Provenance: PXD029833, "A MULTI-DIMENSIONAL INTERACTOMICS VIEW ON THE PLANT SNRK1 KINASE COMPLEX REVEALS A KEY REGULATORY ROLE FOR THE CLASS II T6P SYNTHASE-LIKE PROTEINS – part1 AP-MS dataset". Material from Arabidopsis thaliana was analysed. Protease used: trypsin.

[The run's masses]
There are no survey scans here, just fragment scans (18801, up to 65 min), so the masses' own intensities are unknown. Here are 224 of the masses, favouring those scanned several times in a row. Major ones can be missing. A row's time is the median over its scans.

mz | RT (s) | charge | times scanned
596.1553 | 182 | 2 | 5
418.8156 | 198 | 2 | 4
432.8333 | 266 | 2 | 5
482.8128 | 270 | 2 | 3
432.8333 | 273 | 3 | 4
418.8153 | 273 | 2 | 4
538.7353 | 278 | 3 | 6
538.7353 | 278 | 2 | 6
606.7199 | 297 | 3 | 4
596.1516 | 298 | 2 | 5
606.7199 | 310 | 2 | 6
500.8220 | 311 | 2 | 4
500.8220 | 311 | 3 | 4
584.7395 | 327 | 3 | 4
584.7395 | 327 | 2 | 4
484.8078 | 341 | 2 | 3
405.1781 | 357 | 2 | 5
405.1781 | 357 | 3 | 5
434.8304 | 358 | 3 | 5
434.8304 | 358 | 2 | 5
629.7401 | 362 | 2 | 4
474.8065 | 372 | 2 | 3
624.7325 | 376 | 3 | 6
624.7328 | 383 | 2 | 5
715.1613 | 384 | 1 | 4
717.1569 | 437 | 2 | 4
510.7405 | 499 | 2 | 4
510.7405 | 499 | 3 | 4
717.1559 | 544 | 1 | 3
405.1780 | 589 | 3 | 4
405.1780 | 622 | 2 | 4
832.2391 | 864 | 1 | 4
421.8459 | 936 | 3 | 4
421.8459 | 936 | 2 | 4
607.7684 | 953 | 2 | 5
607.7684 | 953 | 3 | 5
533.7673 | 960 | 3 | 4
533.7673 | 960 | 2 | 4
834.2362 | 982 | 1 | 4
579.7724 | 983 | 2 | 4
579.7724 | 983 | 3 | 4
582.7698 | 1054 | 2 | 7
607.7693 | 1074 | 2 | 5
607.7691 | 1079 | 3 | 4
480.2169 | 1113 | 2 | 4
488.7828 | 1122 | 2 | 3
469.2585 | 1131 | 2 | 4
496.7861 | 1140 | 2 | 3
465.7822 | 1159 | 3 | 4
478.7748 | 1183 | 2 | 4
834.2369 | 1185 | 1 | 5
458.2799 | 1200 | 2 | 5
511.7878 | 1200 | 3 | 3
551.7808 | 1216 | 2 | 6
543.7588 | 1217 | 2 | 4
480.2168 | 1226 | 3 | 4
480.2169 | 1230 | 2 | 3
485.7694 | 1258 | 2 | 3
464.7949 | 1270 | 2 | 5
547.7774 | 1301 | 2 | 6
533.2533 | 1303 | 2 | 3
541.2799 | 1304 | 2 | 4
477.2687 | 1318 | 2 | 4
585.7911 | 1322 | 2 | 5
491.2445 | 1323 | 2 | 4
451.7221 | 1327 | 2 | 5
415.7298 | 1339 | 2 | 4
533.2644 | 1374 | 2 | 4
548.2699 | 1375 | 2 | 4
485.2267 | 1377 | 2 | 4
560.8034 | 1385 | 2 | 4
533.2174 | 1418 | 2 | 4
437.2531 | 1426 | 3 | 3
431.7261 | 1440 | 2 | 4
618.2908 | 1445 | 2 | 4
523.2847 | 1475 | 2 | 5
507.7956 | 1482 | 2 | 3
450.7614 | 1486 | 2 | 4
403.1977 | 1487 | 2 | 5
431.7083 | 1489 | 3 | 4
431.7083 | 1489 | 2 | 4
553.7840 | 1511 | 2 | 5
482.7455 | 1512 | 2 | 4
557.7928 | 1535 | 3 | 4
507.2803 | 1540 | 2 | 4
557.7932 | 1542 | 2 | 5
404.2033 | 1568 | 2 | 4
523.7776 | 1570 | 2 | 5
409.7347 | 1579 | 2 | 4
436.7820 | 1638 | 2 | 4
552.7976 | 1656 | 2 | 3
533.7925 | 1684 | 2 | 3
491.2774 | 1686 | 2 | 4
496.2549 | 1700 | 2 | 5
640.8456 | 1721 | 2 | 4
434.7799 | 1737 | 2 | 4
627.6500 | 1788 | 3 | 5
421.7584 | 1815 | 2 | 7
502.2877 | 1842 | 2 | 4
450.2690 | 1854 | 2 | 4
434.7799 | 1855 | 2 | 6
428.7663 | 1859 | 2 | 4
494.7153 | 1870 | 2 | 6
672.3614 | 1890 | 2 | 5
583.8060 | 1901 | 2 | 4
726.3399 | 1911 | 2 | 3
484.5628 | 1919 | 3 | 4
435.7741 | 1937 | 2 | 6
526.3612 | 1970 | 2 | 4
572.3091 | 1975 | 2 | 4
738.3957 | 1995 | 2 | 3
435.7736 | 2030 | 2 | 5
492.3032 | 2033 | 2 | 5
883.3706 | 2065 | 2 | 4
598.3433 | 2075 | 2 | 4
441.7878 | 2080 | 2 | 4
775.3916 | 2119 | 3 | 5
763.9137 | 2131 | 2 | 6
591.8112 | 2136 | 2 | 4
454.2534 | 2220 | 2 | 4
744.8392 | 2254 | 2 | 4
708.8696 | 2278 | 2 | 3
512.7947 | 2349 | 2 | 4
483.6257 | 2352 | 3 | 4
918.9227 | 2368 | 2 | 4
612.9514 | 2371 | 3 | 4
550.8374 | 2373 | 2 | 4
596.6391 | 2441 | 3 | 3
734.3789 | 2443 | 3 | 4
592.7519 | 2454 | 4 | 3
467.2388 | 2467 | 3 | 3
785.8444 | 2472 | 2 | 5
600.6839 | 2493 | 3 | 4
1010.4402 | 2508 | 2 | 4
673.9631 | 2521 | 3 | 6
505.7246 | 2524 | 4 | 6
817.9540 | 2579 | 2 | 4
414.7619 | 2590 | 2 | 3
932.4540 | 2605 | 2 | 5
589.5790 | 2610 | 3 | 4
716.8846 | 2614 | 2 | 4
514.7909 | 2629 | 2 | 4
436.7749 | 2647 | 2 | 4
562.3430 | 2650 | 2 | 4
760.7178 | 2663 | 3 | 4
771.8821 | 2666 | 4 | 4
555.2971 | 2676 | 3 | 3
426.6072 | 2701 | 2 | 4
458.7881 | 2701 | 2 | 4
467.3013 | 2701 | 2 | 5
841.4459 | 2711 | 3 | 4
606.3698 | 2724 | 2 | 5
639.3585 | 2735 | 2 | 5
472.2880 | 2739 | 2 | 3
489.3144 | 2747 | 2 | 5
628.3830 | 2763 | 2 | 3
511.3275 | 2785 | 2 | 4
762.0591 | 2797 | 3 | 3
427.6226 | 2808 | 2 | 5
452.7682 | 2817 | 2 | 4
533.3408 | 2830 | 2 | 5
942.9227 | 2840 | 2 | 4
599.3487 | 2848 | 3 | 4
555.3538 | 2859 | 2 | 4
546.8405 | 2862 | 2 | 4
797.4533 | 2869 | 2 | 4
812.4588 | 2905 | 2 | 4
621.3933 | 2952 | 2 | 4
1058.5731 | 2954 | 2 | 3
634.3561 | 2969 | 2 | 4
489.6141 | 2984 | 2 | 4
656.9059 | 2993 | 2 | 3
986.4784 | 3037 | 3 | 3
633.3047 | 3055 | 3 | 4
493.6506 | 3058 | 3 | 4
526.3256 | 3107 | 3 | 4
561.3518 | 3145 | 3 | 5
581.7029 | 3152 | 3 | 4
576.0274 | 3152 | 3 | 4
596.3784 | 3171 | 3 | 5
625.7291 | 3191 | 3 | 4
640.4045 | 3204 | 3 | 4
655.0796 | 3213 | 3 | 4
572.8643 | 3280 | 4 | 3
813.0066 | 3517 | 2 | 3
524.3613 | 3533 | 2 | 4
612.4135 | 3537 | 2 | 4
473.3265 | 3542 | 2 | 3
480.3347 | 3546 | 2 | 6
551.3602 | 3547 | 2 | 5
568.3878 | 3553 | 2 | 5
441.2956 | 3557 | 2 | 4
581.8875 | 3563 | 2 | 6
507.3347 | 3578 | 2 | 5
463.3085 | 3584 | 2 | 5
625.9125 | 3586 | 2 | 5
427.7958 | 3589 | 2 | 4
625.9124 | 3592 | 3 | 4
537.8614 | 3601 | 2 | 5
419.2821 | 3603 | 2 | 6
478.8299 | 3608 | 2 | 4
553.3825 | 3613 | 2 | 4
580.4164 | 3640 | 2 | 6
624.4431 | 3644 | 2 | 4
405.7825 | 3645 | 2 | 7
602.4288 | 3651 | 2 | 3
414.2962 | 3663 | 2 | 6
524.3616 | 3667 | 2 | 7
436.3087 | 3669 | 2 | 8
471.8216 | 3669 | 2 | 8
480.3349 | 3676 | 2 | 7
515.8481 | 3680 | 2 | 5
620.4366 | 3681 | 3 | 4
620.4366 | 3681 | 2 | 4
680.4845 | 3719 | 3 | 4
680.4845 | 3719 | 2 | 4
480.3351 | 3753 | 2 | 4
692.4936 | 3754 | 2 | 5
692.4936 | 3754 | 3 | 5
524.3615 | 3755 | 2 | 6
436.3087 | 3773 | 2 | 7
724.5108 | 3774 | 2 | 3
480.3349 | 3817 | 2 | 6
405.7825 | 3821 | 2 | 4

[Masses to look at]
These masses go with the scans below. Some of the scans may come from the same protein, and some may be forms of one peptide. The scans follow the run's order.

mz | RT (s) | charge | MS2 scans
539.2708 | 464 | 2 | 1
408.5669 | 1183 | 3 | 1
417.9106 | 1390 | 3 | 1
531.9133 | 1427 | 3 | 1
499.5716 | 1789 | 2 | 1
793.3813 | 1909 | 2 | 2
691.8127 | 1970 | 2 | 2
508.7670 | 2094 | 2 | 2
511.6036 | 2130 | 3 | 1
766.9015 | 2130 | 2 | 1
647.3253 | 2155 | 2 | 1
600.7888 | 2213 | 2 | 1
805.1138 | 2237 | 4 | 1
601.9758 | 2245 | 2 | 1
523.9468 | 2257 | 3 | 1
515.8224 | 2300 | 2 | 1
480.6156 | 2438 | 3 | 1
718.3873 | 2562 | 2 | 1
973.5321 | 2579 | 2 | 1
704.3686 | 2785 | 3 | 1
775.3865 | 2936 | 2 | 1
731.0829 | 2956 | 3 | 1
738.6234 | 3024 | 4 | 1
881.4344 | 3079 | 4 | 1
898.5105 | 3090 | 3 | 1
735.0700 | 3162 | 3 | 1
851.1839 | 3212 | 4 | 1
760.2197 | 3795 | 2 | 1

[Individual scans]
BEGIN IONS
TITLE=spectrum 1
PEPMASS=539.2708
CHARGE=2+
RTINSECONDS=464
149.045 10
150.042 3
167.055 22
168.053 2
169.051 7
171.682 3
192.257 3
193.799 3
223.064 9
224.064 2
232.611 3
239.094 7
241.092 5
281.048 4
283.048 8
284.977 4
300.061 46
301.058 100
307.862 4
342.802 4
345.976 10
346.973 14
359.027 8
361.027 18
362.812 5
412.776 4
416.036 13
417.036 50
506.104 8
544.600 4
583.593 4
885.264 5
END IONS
Match: unassigned

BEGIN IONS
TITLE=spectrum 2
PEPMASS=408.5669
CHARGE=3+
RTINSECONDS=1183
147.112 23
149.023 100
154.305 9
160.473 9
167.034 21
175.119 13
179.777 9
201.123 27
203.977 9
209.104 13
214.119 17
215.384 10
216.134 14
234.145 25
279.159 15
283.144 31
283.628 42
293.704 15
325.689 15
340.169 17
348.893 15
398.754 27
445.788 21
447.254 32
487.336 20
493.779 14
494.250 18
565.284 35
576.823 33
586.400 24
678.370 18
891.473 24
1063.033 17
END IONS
Match: AHRAEIVNVSK
Probability correct: 99%
Identified fragments:
147.11,y1 +K
234.15,y2 +S
447.25,y4 +NV
576.82,y10++
209.10,b2 +AH
565.28,b5 +RAE
283.14,b5++
678.37,b6 +I
891.47,b8 +VN
216.13,y2-H2O

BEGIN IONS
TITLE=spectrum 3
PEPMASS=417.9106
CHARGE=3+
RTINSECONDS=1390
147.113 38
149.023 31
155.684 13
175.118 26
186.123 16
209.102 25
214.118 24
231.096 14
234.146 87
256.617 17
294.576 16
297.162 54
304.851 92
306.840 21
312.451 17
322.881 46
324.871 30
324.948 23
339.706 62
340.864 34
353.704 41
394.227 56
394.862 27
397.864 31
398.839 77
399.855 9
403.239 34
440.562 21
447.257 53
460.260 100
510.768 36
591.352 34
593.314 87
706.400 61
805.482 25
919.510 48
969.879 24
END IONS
Match: VHRAEIVNVSK
Probability correct: 99%
Identified fragments:
147.11,y1 +K
234.15,y2 +S
447.26,y4 +NV
593.31,b5
297.16,b5++
706.40,b6 +I
353.70,b6++
403.24,b7++ +V
919.51,b8 +N
460.26,b8++
186.12,int. VN-CO
214.12,int. VN

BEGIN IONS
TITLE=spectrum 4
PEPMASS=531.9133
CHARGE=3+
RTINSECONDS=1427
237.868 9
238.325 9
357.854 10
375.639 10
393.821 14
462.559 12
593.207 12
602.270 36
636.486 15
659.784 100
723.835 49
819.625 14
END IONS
Match: FKDDRTDC[+57.0215]MHIR
Probability correct: 90%
Identified fragments:
602.27,y9++
659.78,y10++ +D
723.84,y11++ +K

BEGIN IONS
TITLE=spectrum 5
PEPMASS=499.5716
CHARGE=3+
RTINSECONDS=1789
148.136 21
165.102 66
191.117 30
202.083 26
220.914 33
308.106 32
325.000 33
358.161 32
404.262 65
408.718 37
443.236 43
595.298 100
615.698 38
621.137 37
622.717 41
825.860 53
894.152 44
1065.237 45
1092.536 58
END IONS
Match: FC[+57.0215]PC[+57.0215]GGSIVDTRK
Probability correct: 90%
Identified fragments:
404.26,y3 +TRK
1092.54,y10
595.30,y11++ +P
308.11,b2 +FC[+57.0215]
202.08,int. GGS

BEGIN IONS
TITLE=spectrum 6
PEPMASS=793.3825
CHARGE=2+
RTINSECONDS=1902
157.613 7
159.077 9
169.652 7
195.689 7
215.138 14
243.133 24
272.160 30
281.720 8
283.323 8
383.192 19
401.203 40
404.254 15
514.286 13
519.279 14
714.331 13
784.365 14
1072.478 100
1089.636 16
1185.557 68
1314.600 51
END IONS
Match: SAIELSTSDYDKEK
Probability correct: 90%
Identified fragments:
404.25,y3 +KEK
519.28,y4 +D
1072.48,y9
1185.56,y10 +L
1314.60,y11 +E
159.08,b2 +SA
272.16,b3 +I
401.20,b4 +E
514.29,b5 +L
383.19,b4-H2O
784.37,prec-H2O++
215.14,int. IE-CO
243.13,int. IE

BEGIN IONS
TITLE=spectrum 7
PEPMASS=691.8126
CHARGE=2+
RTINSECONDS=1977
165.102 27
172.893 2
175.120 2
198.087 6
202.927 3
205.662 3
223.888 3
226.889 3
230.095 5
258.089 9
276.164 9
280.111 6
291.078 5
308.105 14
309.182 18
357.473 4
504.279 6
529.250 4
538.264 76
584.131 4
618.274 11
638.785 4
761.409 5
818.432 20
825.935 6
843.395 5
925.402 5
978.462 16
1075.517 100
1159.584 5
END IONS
Match: FC[+57.0215]PC[+57.0215]GGSIVETR
Probability correct: 99%
Identified fragments:
175.12,y1 +R
276.16,y2 +T
504.28,y4 +VE
761.41,y7 +GSI
818.43,y8 +G
978.46,y9 +C[+57.0215]
1075.52,y10 +P
538.26,y10++
618.27,y11++ +C[+57.0215]
308.11,b2 +FC[+57.0215]
529.25,y10-H2O++
280.11,a2
230.10,int. C[+57.0215]P-CO
258.09,int. C[+57.0215]P

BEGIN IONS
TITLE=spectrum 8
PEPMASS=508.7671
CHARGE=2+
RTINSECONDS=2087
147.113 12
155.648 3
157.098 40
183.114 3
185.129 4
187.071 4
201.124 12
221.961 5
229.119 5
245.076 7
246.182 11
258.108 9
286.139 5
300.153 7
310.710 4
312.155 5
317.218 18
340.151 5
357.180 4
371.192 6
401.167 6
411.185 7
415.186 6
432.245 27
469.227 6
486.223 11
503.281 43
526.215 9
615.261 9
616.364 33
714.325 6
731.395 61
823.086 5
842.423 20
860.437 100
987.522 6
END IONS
Match: GVEDLADAVK
Probability correct: 99%
Identified fragments:
147.11,y1 +K
246.18,y2 +V
317.22,y3 +A
432.25,y4 +D
503.28,y5 +A
616.36,y6 +L
731.40,y7 +D
860.44,y8 +E
157.10,b2 +GV
286.14,b3 +E
401.17,b4 +D
842.42,y8-H2O
185.13,int. LA
187.07,int. AD
201.12,int. VE-CO
229.12,int. VE
245.08,int. ED
258.11,int. ADA
300.15,int. DLA
371.19,int. LADA

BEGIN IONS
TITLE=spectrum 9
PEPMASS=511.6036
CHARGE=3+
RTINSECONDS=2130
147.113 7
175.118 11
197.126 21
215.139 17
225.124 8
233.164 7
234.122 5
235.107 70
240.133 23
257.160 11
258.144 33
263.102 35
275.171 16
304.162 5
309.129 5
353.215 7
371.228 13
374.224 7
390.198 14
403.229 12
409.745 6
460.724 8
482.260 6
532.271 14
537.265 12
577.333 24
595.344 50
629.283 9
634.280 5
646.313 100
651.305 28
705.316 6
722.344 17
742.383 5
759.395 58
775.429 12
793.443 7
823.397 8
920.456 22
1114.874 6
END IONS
Match: ELEKLPTANFDQK
Probability correct: 99%
Identified fragments:
147.11,y1 +K
275.17,y2 +Q
390.20,y3 +D
537.27,y4 +F
651.31,y5 +N
722.34,y6 +A
823.40,y7 +T
920.46,y8 +P
460.72,y8++
257.16,y2-H2O
258.14,y2-NH3
634.28,y5-NH3
705.32,y6-NH3
225.12,b2-H2O
482.26,b4-H2O
595.34,b5-H2O
793.44,b7-H2O
215.14,a2
353.22,int. LEK-H2O
371.23,int. LEK

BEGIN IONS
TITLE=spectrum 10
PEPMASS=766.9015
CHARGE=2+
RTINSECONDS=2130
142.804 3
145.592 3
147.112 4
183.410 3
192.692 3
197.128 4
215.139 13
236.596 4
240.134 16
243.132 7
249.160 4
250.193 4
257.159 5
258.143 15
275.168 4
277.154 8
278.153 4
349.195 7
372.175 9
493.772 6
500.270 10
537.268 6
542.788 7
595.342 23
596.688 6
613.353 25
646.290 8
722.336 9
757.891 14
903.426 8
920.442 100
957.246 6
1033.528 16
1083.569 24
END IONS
Same neutral mass as scan 9, at another charge and at about the same time. Shared peaks include scan 9's y1, y2, y4 and y8.
Match: ELEKLPTANFDQK
Probability correct: 99%
Identified fragments:
147.11,y1 +K
275.17,y2 +Q
537.27,y4 +FD
920.44,y8
1033.53,y9 +L
243.13,b2 +EL
372.18,b3 +E
500.27,b4 +K
613.35,b5 +L
257.16,y2-H2O
258.14,y2-NH3
595.34,b5-H2O
215.14,a2
757.89,prec-H2O++

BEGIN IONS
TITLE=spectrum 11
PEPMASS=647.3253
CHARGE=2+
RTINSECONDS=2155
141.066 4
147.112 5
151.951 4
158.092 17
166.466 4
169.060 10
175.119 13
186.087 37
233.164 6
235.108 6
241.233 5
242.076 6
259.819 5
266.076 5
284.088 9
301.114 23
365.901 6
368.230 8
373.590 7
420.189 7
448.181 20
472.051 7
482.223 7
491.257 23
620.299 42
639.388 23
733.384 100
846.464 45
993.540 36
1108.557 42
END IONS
Match: NADFIIESGATR
Probability correct: 99%
Identified fragments:
175.12,y1 +R
491.26,y5
620.30,y6 +E
733.38,y7 +I
846.46,y8 +I
993.54,y9 +F
1108.56,y10 +D
186.09,b2 +NA
301.11,b3 +D
448.18,b4 +F
169.06,b2-NH3
284.09,b3-NH3
158.09,a2
420.19,a4

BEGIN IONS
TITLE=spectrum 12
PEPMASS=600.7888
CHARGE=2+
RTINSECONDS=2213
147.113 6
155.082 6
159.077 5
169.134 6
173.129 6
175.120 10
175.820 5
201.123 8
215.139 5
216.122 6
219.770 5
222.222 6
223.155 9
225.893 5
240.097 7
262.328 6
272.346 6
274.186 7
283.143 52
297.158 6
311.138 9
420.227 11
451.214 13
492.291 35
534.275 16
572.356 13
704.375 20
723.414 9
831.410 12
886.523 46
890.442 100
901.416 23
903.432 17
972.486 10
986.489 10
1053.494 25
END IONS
Match: FYGEGLNC[+57.0215]LK
Probability correct: 99%
Identified fragments:
147.11,y1 +K
420.23,y3 +C[+57.0215]L
534.28,y4 +N
704.38,y6 +GL
890.44,y8 +GE
1053.49,y9 +Y
311.14,b2 +FY
283.14,a2

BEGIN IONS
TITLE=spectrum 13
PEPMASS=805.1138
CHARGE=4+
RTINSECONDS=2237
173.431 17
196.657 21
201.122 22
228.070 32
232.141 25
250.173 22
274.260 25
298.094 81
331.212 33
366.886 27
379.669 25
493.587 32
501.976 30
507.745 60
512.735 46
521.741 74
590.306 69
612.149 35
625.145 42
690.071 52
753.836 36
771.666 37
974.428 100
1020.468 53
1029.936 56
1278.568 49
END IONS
Match: HC[+57.0215]FGKPSEVVQSNTEHTEEDVTDQMVGR with an M+1 precursor
Probability correct: 90%
Identified fragments:
232.14,y2 +GR
331.21,y3 +V
590.31,y5 +QM
1020.47,y9
1278.57,y11 +EE
974.43,y17++
298.09,b2 +HC[+57.0215]
521.74,b9++
1029.94,y18-NH3++
512.74,b9-H2O++
201.12,int. VT

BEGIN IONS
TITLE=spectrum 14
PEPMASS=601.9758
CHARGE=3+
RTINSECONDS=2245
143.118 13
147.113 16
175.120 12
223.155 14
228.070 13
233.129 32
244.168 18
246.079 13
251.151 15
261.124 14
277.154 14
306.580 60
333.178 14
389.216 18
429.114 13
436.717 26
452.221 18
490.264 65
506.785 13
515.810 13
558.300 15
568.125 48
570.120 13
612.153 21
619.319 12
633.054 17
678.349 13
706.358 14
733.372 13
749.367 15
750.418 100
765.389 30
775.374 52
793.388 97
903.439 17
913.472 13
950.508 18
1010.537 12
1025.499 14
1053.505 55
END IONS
Match: LDRGYTSPYFITNQK with an M+1 precursor
Probability correct: 99%
Identified fragments:
147.11,y1 +K
389.22,y3 +NQ
490.26,y4 +T
750.42,y6 +FI
1010.54,y8 +PY
706.36,b6
793.39,b7 +S
1053.51,b9 +PY
775.37,b7-H2O
436.72,b8-H2O++
765.39,a7
233.13,int. PY-CO
261.12,int. PY

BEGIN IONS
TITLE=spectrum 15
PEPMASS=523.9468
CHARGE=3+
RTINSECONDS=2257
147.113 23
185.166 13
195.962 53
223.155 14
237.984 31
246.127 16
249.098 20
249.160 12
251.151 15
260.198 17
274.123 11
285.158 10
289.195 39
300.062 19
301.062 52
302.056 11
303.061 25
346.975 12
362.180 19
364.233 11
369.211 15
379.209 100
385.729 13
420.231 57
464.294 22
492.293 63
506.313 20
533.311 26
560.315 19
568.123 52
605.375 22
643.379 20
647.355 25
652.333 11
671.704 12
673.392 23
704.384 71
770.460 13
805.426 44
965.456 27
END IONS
Match: IQHIIC[+57.0215]TGNLC[+57.0215]IK
Probability correct: 99%
Identified fragments:
147.11,y1 +K
260.20,y2 +I
420.23,y3 +C[+57.0215]
533.31,y4 +L
647.36,y5 +N
805.43,y7 +TG
965.46,y8 +C[+57.0215]
379.21,b3 +IQH
492.29,b4 +I
605.38,b5 +I
362.18,b3-NH3
223.16,int. HI-CO
246.13,int. IC[+57.0215]-CO
251.15,int. HI
274.12,int. IC[+57.0215]
285.16,int. GNL
364.23,int. HII

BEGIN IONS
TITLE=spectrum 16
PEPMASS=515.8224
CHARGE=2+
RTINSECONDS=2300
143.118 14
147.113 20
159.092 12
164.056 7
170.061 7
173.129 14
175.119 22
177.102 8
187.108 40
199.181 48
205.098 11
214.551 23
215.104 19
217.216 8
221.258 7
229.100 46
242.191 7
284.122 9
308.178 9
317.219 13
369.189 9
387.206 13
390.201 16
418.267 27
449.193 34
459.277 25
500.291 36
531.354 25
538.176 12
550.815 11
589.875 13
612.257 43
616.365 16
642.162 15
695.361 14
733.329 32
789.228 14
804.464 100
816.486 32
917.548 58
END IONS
Match: IIC[+57.0215]LIASIK
Probability correct: 95%
Identified fragments:
147.11,y1 +K
418.27,y4 +ASI
531.35,y5 +I
804.46,y7 +C[+57.0215]L
917.55,y8 +I
459.28,y8++
387.21,b3 +IIC[+57.0215]
500.29,b4 +L
199.18,a2

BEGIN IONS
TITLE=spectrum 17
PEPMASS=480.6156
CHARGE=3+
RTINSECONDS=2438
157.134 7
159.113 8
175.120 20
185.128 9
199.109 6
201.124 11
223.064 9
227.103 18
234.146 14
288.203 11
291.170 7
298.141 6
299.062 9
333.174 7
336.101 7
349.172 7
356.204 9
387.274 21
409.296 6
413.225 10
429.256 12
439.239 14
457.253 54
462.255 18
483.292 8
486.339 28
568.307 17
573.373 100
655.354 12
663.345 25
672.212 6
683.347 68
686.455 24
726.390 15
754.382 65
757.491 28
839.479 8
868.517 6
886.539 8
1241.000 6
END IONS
Match: RGAATPEALSVVLR
Probability correct: 99%
Identified fragments:
175.12,y1 +R
288.20,y2 +L
387.27,y3 +V
486.34,y4 +V
573.37,y5 +S
686.46,y6 +L
757.49,y7 +A
886.54,y8 +E
356.20,b4
457.25,b5 +T
683.35,b7 +PE
754.38,b8 +A
868.52,y8-H2O
483.29,y9-H2O++
439.24,b5-H2O
333.17,b7-H2O++
568.31,b12-NH3++
429.26,a5
655.35,a7
726.39,a8
157.13,int. AL-CO
185.13,int. AL
199.11,int. TP
201.12,int. LS
227.10,int. PE
298.14,int. PEA

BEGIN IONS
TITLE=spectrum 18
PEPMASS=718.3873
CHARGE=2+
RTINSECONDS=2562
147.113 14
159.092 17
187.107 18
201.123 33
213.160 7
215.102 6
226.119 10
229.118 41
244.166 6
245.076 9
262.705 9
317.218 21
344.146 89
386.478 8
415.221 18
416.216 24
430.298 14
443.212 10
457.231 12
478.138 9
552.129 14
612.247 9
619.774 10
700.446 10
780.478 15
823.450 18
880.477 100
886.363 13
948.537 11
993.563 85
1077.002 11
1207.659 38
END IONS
Match: VEDVIGETYLGIK
Probability correct: 99%
Identified fragments:
147.11,y1 +K
317.22,y3 +GI
430.30,y4 +L
823.45,y7 +ETY
880.48,y8 +G
993.56,y9 +I
1207.66,y11 +DV
229.12,b2 +VE
344.15,b3 +D
443.21,b4 +V
201.12,a2
415.22,a4
187.11,int. DV-CO
213.16,int. VI
215.10,int. DV
245.08,int. ED
457.23,int. EDVI

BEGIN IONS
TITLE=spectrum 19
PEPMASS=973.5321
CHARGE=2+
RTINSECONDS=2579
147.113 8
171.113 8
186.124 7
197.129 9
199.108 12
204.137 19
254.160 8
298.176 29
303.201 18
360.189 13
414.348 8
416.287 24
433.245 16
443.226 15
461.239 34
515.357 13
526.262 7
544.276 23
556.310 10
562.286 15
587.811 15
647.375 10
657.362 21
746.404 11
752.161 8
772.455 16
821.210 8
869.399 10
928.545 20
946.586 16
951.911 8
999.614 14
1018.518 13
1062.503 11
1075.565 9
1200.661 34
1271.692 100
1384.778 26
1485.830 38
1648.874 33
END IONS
Match: TPVYTIASNAGVEGAVIVGK
Probability correct: 99%
Identified fragments:
147.11,y1 +K
204.14,y2 +G
303.20,y3 +V
416.29,y4 +I
515.36,y5 +V
772.46,y8 +EGA
928.55,y10 +GV
1200.66,y13 +SNA
1271.69,y14 +A
1384.78,y15 +I
1485.83,y16 +T
1648.87,y17 +Y
199.11,b2 +TP
298.18,b3 +V
461.24,b4 +Y
562.29,b5 +T
746.40,b7 +IA
1018.52,b10 +SNA
186.12,y2-H2O
443.23,b4-H2O
544.28,b5-H2O
657.36,b6-H2O
171.11,a2
433.25,a4
197.13,int. PV
360.19,int. PVY

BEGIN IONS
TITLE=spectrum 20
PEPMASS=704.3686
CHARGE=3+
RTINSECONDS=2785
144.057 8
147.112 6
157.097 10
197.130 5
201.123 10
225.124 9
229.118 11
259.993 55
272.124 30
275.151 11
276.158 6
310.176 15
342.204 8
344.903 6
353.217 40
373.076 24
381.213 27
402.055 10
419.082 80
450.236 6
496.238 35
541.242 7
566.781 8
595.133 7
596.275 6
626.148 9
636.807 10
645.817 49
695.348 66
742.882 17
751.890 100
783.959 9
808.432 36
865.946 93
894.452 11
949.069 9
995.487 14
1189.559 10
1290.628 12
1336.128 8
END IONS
Match: [-17.0265]-QLGVDILVTGHTHQFTAYK
Probability correct: 99%
Identified fragments:
147.11,y1 +K
310.18,y2 +Y
894.45,y7
995.49,y8 +T
566.78,y9++ +H
1189.56,y10 +G
1290.63,y11 +T
645.82,y11++
695.35,y12++ +V
751.89,y13++ +L
808.43,y14++ +I
225.12,b2 +[-17.0265]-QL
381.21,b4 +GV
496.24,b5 +D
865.95,b16++
636.81,y11-H2O++
742.88,y13-H2O++
197.13,a2
353.22,a4
157.10,int. GV
201.12,int. VT
229.12,int. DI
272.12,int. GVD
342.20,int. DIL

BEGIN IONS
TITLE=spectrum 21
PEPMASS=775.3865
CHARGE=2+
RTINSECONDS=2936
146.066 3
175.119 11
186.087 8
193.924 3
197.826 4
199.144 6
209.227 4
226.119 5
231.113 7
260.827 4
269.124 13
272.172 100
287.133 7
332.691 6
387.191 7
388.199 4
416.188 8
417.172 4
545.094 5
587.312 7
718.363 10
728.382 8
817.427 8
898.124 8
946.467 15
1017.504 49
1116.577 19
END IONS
Match: ANTFVAEVMSLDPR
Probability correct: 99%
Identified fragments:
175.12,y1 +R
272.17,y2 +P
387.19,y3 +D
587.31,y5 +SL
718.36,y6 +M
817.43,y7 +V
946.47,y8 +E
1017.50,y9 +A
1116.58,y10 +V
186.09,b2 +AN
287.13,b3 +T
269.12,b3-H2O
416.19,b4-H2O
417.17,b4-NH3

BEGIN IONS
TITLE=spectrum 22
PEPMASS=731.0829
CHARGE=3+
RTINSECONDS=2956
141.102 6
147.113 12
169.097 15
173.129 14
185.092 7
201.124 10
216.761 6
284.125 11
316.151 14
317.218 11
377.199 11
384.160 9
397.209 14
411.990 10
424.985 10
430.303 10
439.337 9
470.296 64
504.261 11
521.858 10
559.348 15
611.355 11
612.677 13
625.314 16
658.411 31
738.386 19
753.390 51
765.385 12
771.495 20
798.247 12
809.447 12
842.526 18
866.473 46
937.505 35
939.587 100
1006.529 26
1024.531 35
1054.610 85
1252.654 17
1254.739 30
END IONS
Match: KLQDPNGLASIDPALVELAVK
Probability correct: 99%
Identified fragments:
147.11,y1 +K
317.22,y3 +AV
430.30,y4 +L
559.35,y5 +E
658.41,y6 +V
771.50,y7 +L
842.53,y8 +A
939.59,y9 +P
470.30,y9++
1054.61,y10 +D
1254.74,y12 +SI
753.39,b7
377.20,b7++
866.47,b8 +L
937.51,b9 +A
1024.53,b10 +S
1252.65,b12 +ID
1006.53,b10-H2O
504.26,b10-NH3++
141.10,int. PA-CO
169.10,int. PA
173.13,int. SI-CO
201.12,int. SI
284.13,int. DPA
316.15,int. SID
397.21,int. IDPA

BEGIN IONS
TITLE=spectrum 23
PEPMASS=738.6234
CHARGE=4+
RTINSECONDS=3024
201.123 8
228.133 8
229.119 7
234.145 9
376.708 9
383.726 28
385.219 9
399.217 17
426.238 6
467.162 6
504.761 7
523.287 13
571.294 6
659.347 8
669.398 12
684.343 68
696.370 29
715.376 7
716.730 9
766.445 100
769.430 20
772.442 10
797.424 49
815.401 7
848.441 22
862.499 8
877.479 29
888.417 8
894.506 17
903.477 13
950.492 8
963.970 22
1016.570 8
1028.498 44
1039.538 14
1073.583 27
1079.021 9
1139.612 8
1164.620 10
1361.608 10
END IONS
Match: GLRGDANIVEC[+57.0215]AYVASHVTELPFFASK
Probability correct: 90%
Identified fragments:
234.15,y2 +SK
696.37,y6
1039.54,y9 +TEL
848.44,y15++
963.97,y17++ +C[+57.0215]A
1028.50,y18++ +E
684.34,b7
797.42,b8 +I
399.22,b8++
504.76,b10-NH3++
769.43,a8

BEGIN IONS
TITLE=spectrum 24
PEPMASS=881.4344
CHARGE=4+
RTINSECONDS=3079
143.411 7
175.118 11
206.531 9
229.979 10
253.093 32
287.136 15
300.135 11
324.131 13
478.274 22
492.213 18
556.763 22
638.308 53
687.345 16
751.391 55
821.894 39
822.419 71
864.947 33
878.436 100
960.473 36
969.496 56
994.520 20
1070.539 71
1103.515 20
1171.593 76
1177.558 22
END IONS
Match: DHASVQLNIGHLDANGLYTGQFTTFALC[+57.0215]GFVR
Probability correct: 90%
Identified fragments:
175.12,y1 +R
478.27,y4 +GFV
638.31,y5 +C[+57.0215]
751.39,y6 +L
822.42,y7 +A
969.50,y8 +F
1070.54,y9 +T
1171.59,y10 +T
253.09,b2 +DH
324.13,b3 +A
821.89,b16++
878.44,b17++ +L
492.21,b5-H2O
960.47,b9-H2O
287.14,int. TGQ

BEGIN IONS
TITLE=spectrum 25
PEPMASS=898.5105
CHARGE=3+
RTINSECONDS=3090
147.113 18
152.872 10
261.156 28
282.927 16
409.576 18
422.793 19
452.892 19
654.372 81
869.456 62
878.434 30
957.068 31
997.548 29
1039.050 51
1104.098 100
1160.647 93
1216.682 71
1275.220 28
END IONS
Match: RQRPLLIVSEDVESDALATLILNK
Probability correct: 90%
Identified fragments:
147.11,y1 +K
261.16,y2 +N
654.37,b11++
869.46,b15++
1104.10,b20++
1160.65,b21++ +I
1039.05,b19-NH3++

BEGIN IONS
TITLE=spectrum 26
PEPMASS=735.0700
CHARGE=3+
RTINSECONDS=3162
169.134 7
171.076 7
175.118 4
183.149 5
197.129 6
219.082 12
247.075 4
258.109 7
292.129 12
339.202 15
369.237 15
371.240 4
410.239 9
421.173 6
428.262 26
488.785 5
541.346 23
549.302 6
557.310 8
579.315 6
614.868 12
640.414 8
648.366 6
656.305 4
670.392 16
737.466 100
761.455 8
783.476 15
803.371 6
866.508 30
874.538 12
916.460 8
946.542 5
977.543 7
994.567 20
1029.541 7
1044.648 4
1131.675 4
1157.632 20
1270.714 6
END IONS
Match: ALMLKGVEDLADAVKVTM[+15.9949]GPK with an M+1 precursor
Probability correct: 40%
Close rivals: ALM[+15.9949]LKGVEDLADAVKVTMGPK with an M+1 precursor [15%]; other [45%]
Positional isomers that this scan does not fully resolve.
Identified fragments (best match):
946.54,y9

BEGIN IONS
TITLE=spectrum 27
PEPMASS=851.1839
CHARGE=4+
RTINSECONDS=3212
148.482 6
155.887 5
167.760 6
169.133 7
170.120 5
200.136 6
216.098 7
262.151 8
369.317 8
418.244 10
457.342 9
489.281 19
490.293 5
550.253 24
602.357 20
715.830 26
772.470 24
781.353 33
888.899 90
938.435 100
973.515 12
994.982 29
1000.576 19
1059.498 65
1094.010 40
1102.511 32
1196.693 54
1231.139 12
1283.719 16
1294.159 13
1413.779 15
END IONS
Match: RGQGSDDRVDVSSAMSQVLESPVLDGLLAGVSR with an M+1 precursor
Probability correct: 90%
Identified fragments:
262.15,y2 +SR
418.24,y4 +GV
489.28,y5 +A
602.36,y6 +L
772.47,y8 +GL
1000.58,y10 +LD
1196.69,y12 +PV
1283.72,y13 +S
715.83,b14++
781.35,b15++ +M
550.25,b16+++ +S
888.90,b17++ +Q
938.44,b18++ +V
994.98,b19++ +L
1059.50,b20++ +E
1094.01,b21-H2O++
216.10,int. SQ

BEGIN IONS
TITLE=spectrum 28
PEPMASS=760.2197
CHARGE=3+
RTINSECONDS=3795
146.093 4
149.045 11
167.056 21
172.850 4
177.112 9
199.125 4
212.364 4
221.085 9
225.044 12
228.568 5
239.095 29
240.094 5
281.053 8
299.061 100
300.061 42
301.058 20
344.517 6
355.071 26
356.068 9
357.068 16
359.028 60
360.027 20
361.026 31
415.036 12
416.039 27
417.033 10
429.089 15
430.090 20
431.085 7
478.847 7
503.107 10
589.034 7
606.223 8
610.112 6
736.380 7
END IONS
Match: unidentified

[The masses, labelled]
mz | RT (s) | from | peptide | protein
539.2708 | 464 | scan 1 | unknown | -
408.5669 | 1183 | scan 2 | AHRAEIVNVSK | Mutator-like transposase-like protein (Q9LRQ5)
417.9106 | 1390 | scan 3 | VHRAEIVNVSK | a variant or close relative of Mutator-like transposase-like protein (Q9LRQ5)
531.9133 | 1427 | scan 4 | FKDDRTDC[+57.0215]MHIR | Mutator-like transposase-like protein (Q9LRQ5)
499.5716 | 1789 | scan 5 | FC[+57.0215]PC[+57.0215]GGSIVDTRK | Mutator-like transposase-like protein (Q9LRQ5)
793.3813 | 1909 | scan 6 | SAIELSTSDYDKEK | CPN60
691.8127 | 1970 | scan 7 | FC[+57.0215]PC[+57.0215]GGSIVETR | a variant or close relative of Mutator-like transposase-like protein (Q9LRQ5)
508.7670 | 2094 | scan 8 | GVEDLADAVK | CPN60 (or a close relative)
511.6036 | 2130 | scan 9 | ELEKLPTANFDQK | CPN60
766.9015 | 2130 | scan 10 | ELEKLPTANFDQK | CPN60
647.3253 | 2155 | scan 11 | NADFIIESGATR | Uncharacterized protein (A0A178VPN8)
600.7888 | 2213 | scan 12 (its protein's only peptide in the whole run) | FYGEGLNC[+57.0215]LK | ARID3 (rests on one peptide)
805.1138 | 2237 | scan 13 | HC[+57.0215]FGKPSEVVQSNTEHTEEDVTDQMVGR with an M+1 precursor | Mal d 1-associated protein (Q9SJ60)
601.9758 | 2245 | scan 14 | LDRGYTSPYFITNQK with an M+1 precursor | CPN60
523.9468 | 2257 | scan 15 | IQHIIC[+57.0215]TGNLC[+57.0215]IK | VPS29
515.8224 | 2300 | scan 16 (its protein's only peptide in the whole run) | IIC[+57.0215]LIASIK | Gb|AAF69708.1 (Q9FLI6) (rests on one peptide)
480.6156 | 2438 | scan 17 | RGAATPEALSVVLR | Ubiquitin-like domain-containing protein (Q9FH07)
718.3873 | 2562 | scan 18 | VEDVIGETYLGIK | Uncharacterized protein (A0A178VPN8)
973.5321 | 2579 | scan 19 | TPVYTIASNAGVEGAVIVGK | CPN60
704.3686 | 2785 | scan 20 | [-17.0265]-QLGVDILVTGHTHQFTAYK | VPS29
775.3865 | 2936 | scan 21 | ANTFVAEVMSLDPR | PMDH1
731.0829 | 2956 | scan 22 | KLQDPNGLASIDPALVELAVK | hypothetical protein (A0A178ULJ7)
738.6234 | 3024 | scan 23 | GLRGDANIVEC[+57.0215]AYVASHVTELPFFASK | PMDH1
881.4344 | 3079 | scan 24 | DHASVQLNIGHLDANGLYTGQFTTFALC[+57.0215]GFVR | RPS21B (or a close relative)
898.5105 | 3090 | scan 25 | RQRPLLIVSEDVESDALATLILNK | CPN60
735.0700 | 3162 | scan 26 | ALMLKGVEDLADAVKVTM[+15.9949]GPK with an M+1 precursor (only a guess) | CPN60, if the peptide is right
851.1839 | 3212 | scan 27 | RGQGSDDRVDVSSAMSQVLESPVLDGLLAGVSR with an M+1 precursor | Ubiquitin-like domain-containing protein (Q9FH07)
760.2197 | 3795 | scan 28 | unknown | -

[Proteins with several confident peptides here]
- Scans 2, 3, 4, 5 and 7: 5 peptides of Mutator-like transposase-like protein (Q9LRQ5) or of its close relatives.
- Scans 6, 8, 9, 10, 14, 19 and 25: 6 peptides of Chaperonin CPN60, mitochondrial (CPN60, P29197). These scans cover residues 49-58, 225-239, 273-296, 381-394, 455-467 and 479-498 of its 577 residues. 1 of the peptides could also come from a close relative. Scan 26 may belong here too.
- Scans 11 and 18: 2 peptides of Uncharacterized protein (AXX17_At2g25510, A0A178VPN8). These scans cover residues 65-77 and 100-111 of its 116 residues.
- Scans 15 and 20: 2 peptides of Vacuolar protein sorting-associated protein 29 (VPS29, Q9STT2). These scans cover residues 32-44 and 106-124 of its 190 residues.
- Scans 17 and 27: 2 peptides of Ubiquitin-like domain-containing protein (Q9FH07). These scans cover residues 318-331 and 712-744 of its 902 residues.
- Scans 21 and 23: 2 peptides of Malate dehydrogenase 1, peroxisomal (PMDH1, O82399). These scans cover residues 195-208 and 283-309 of its 354 residues.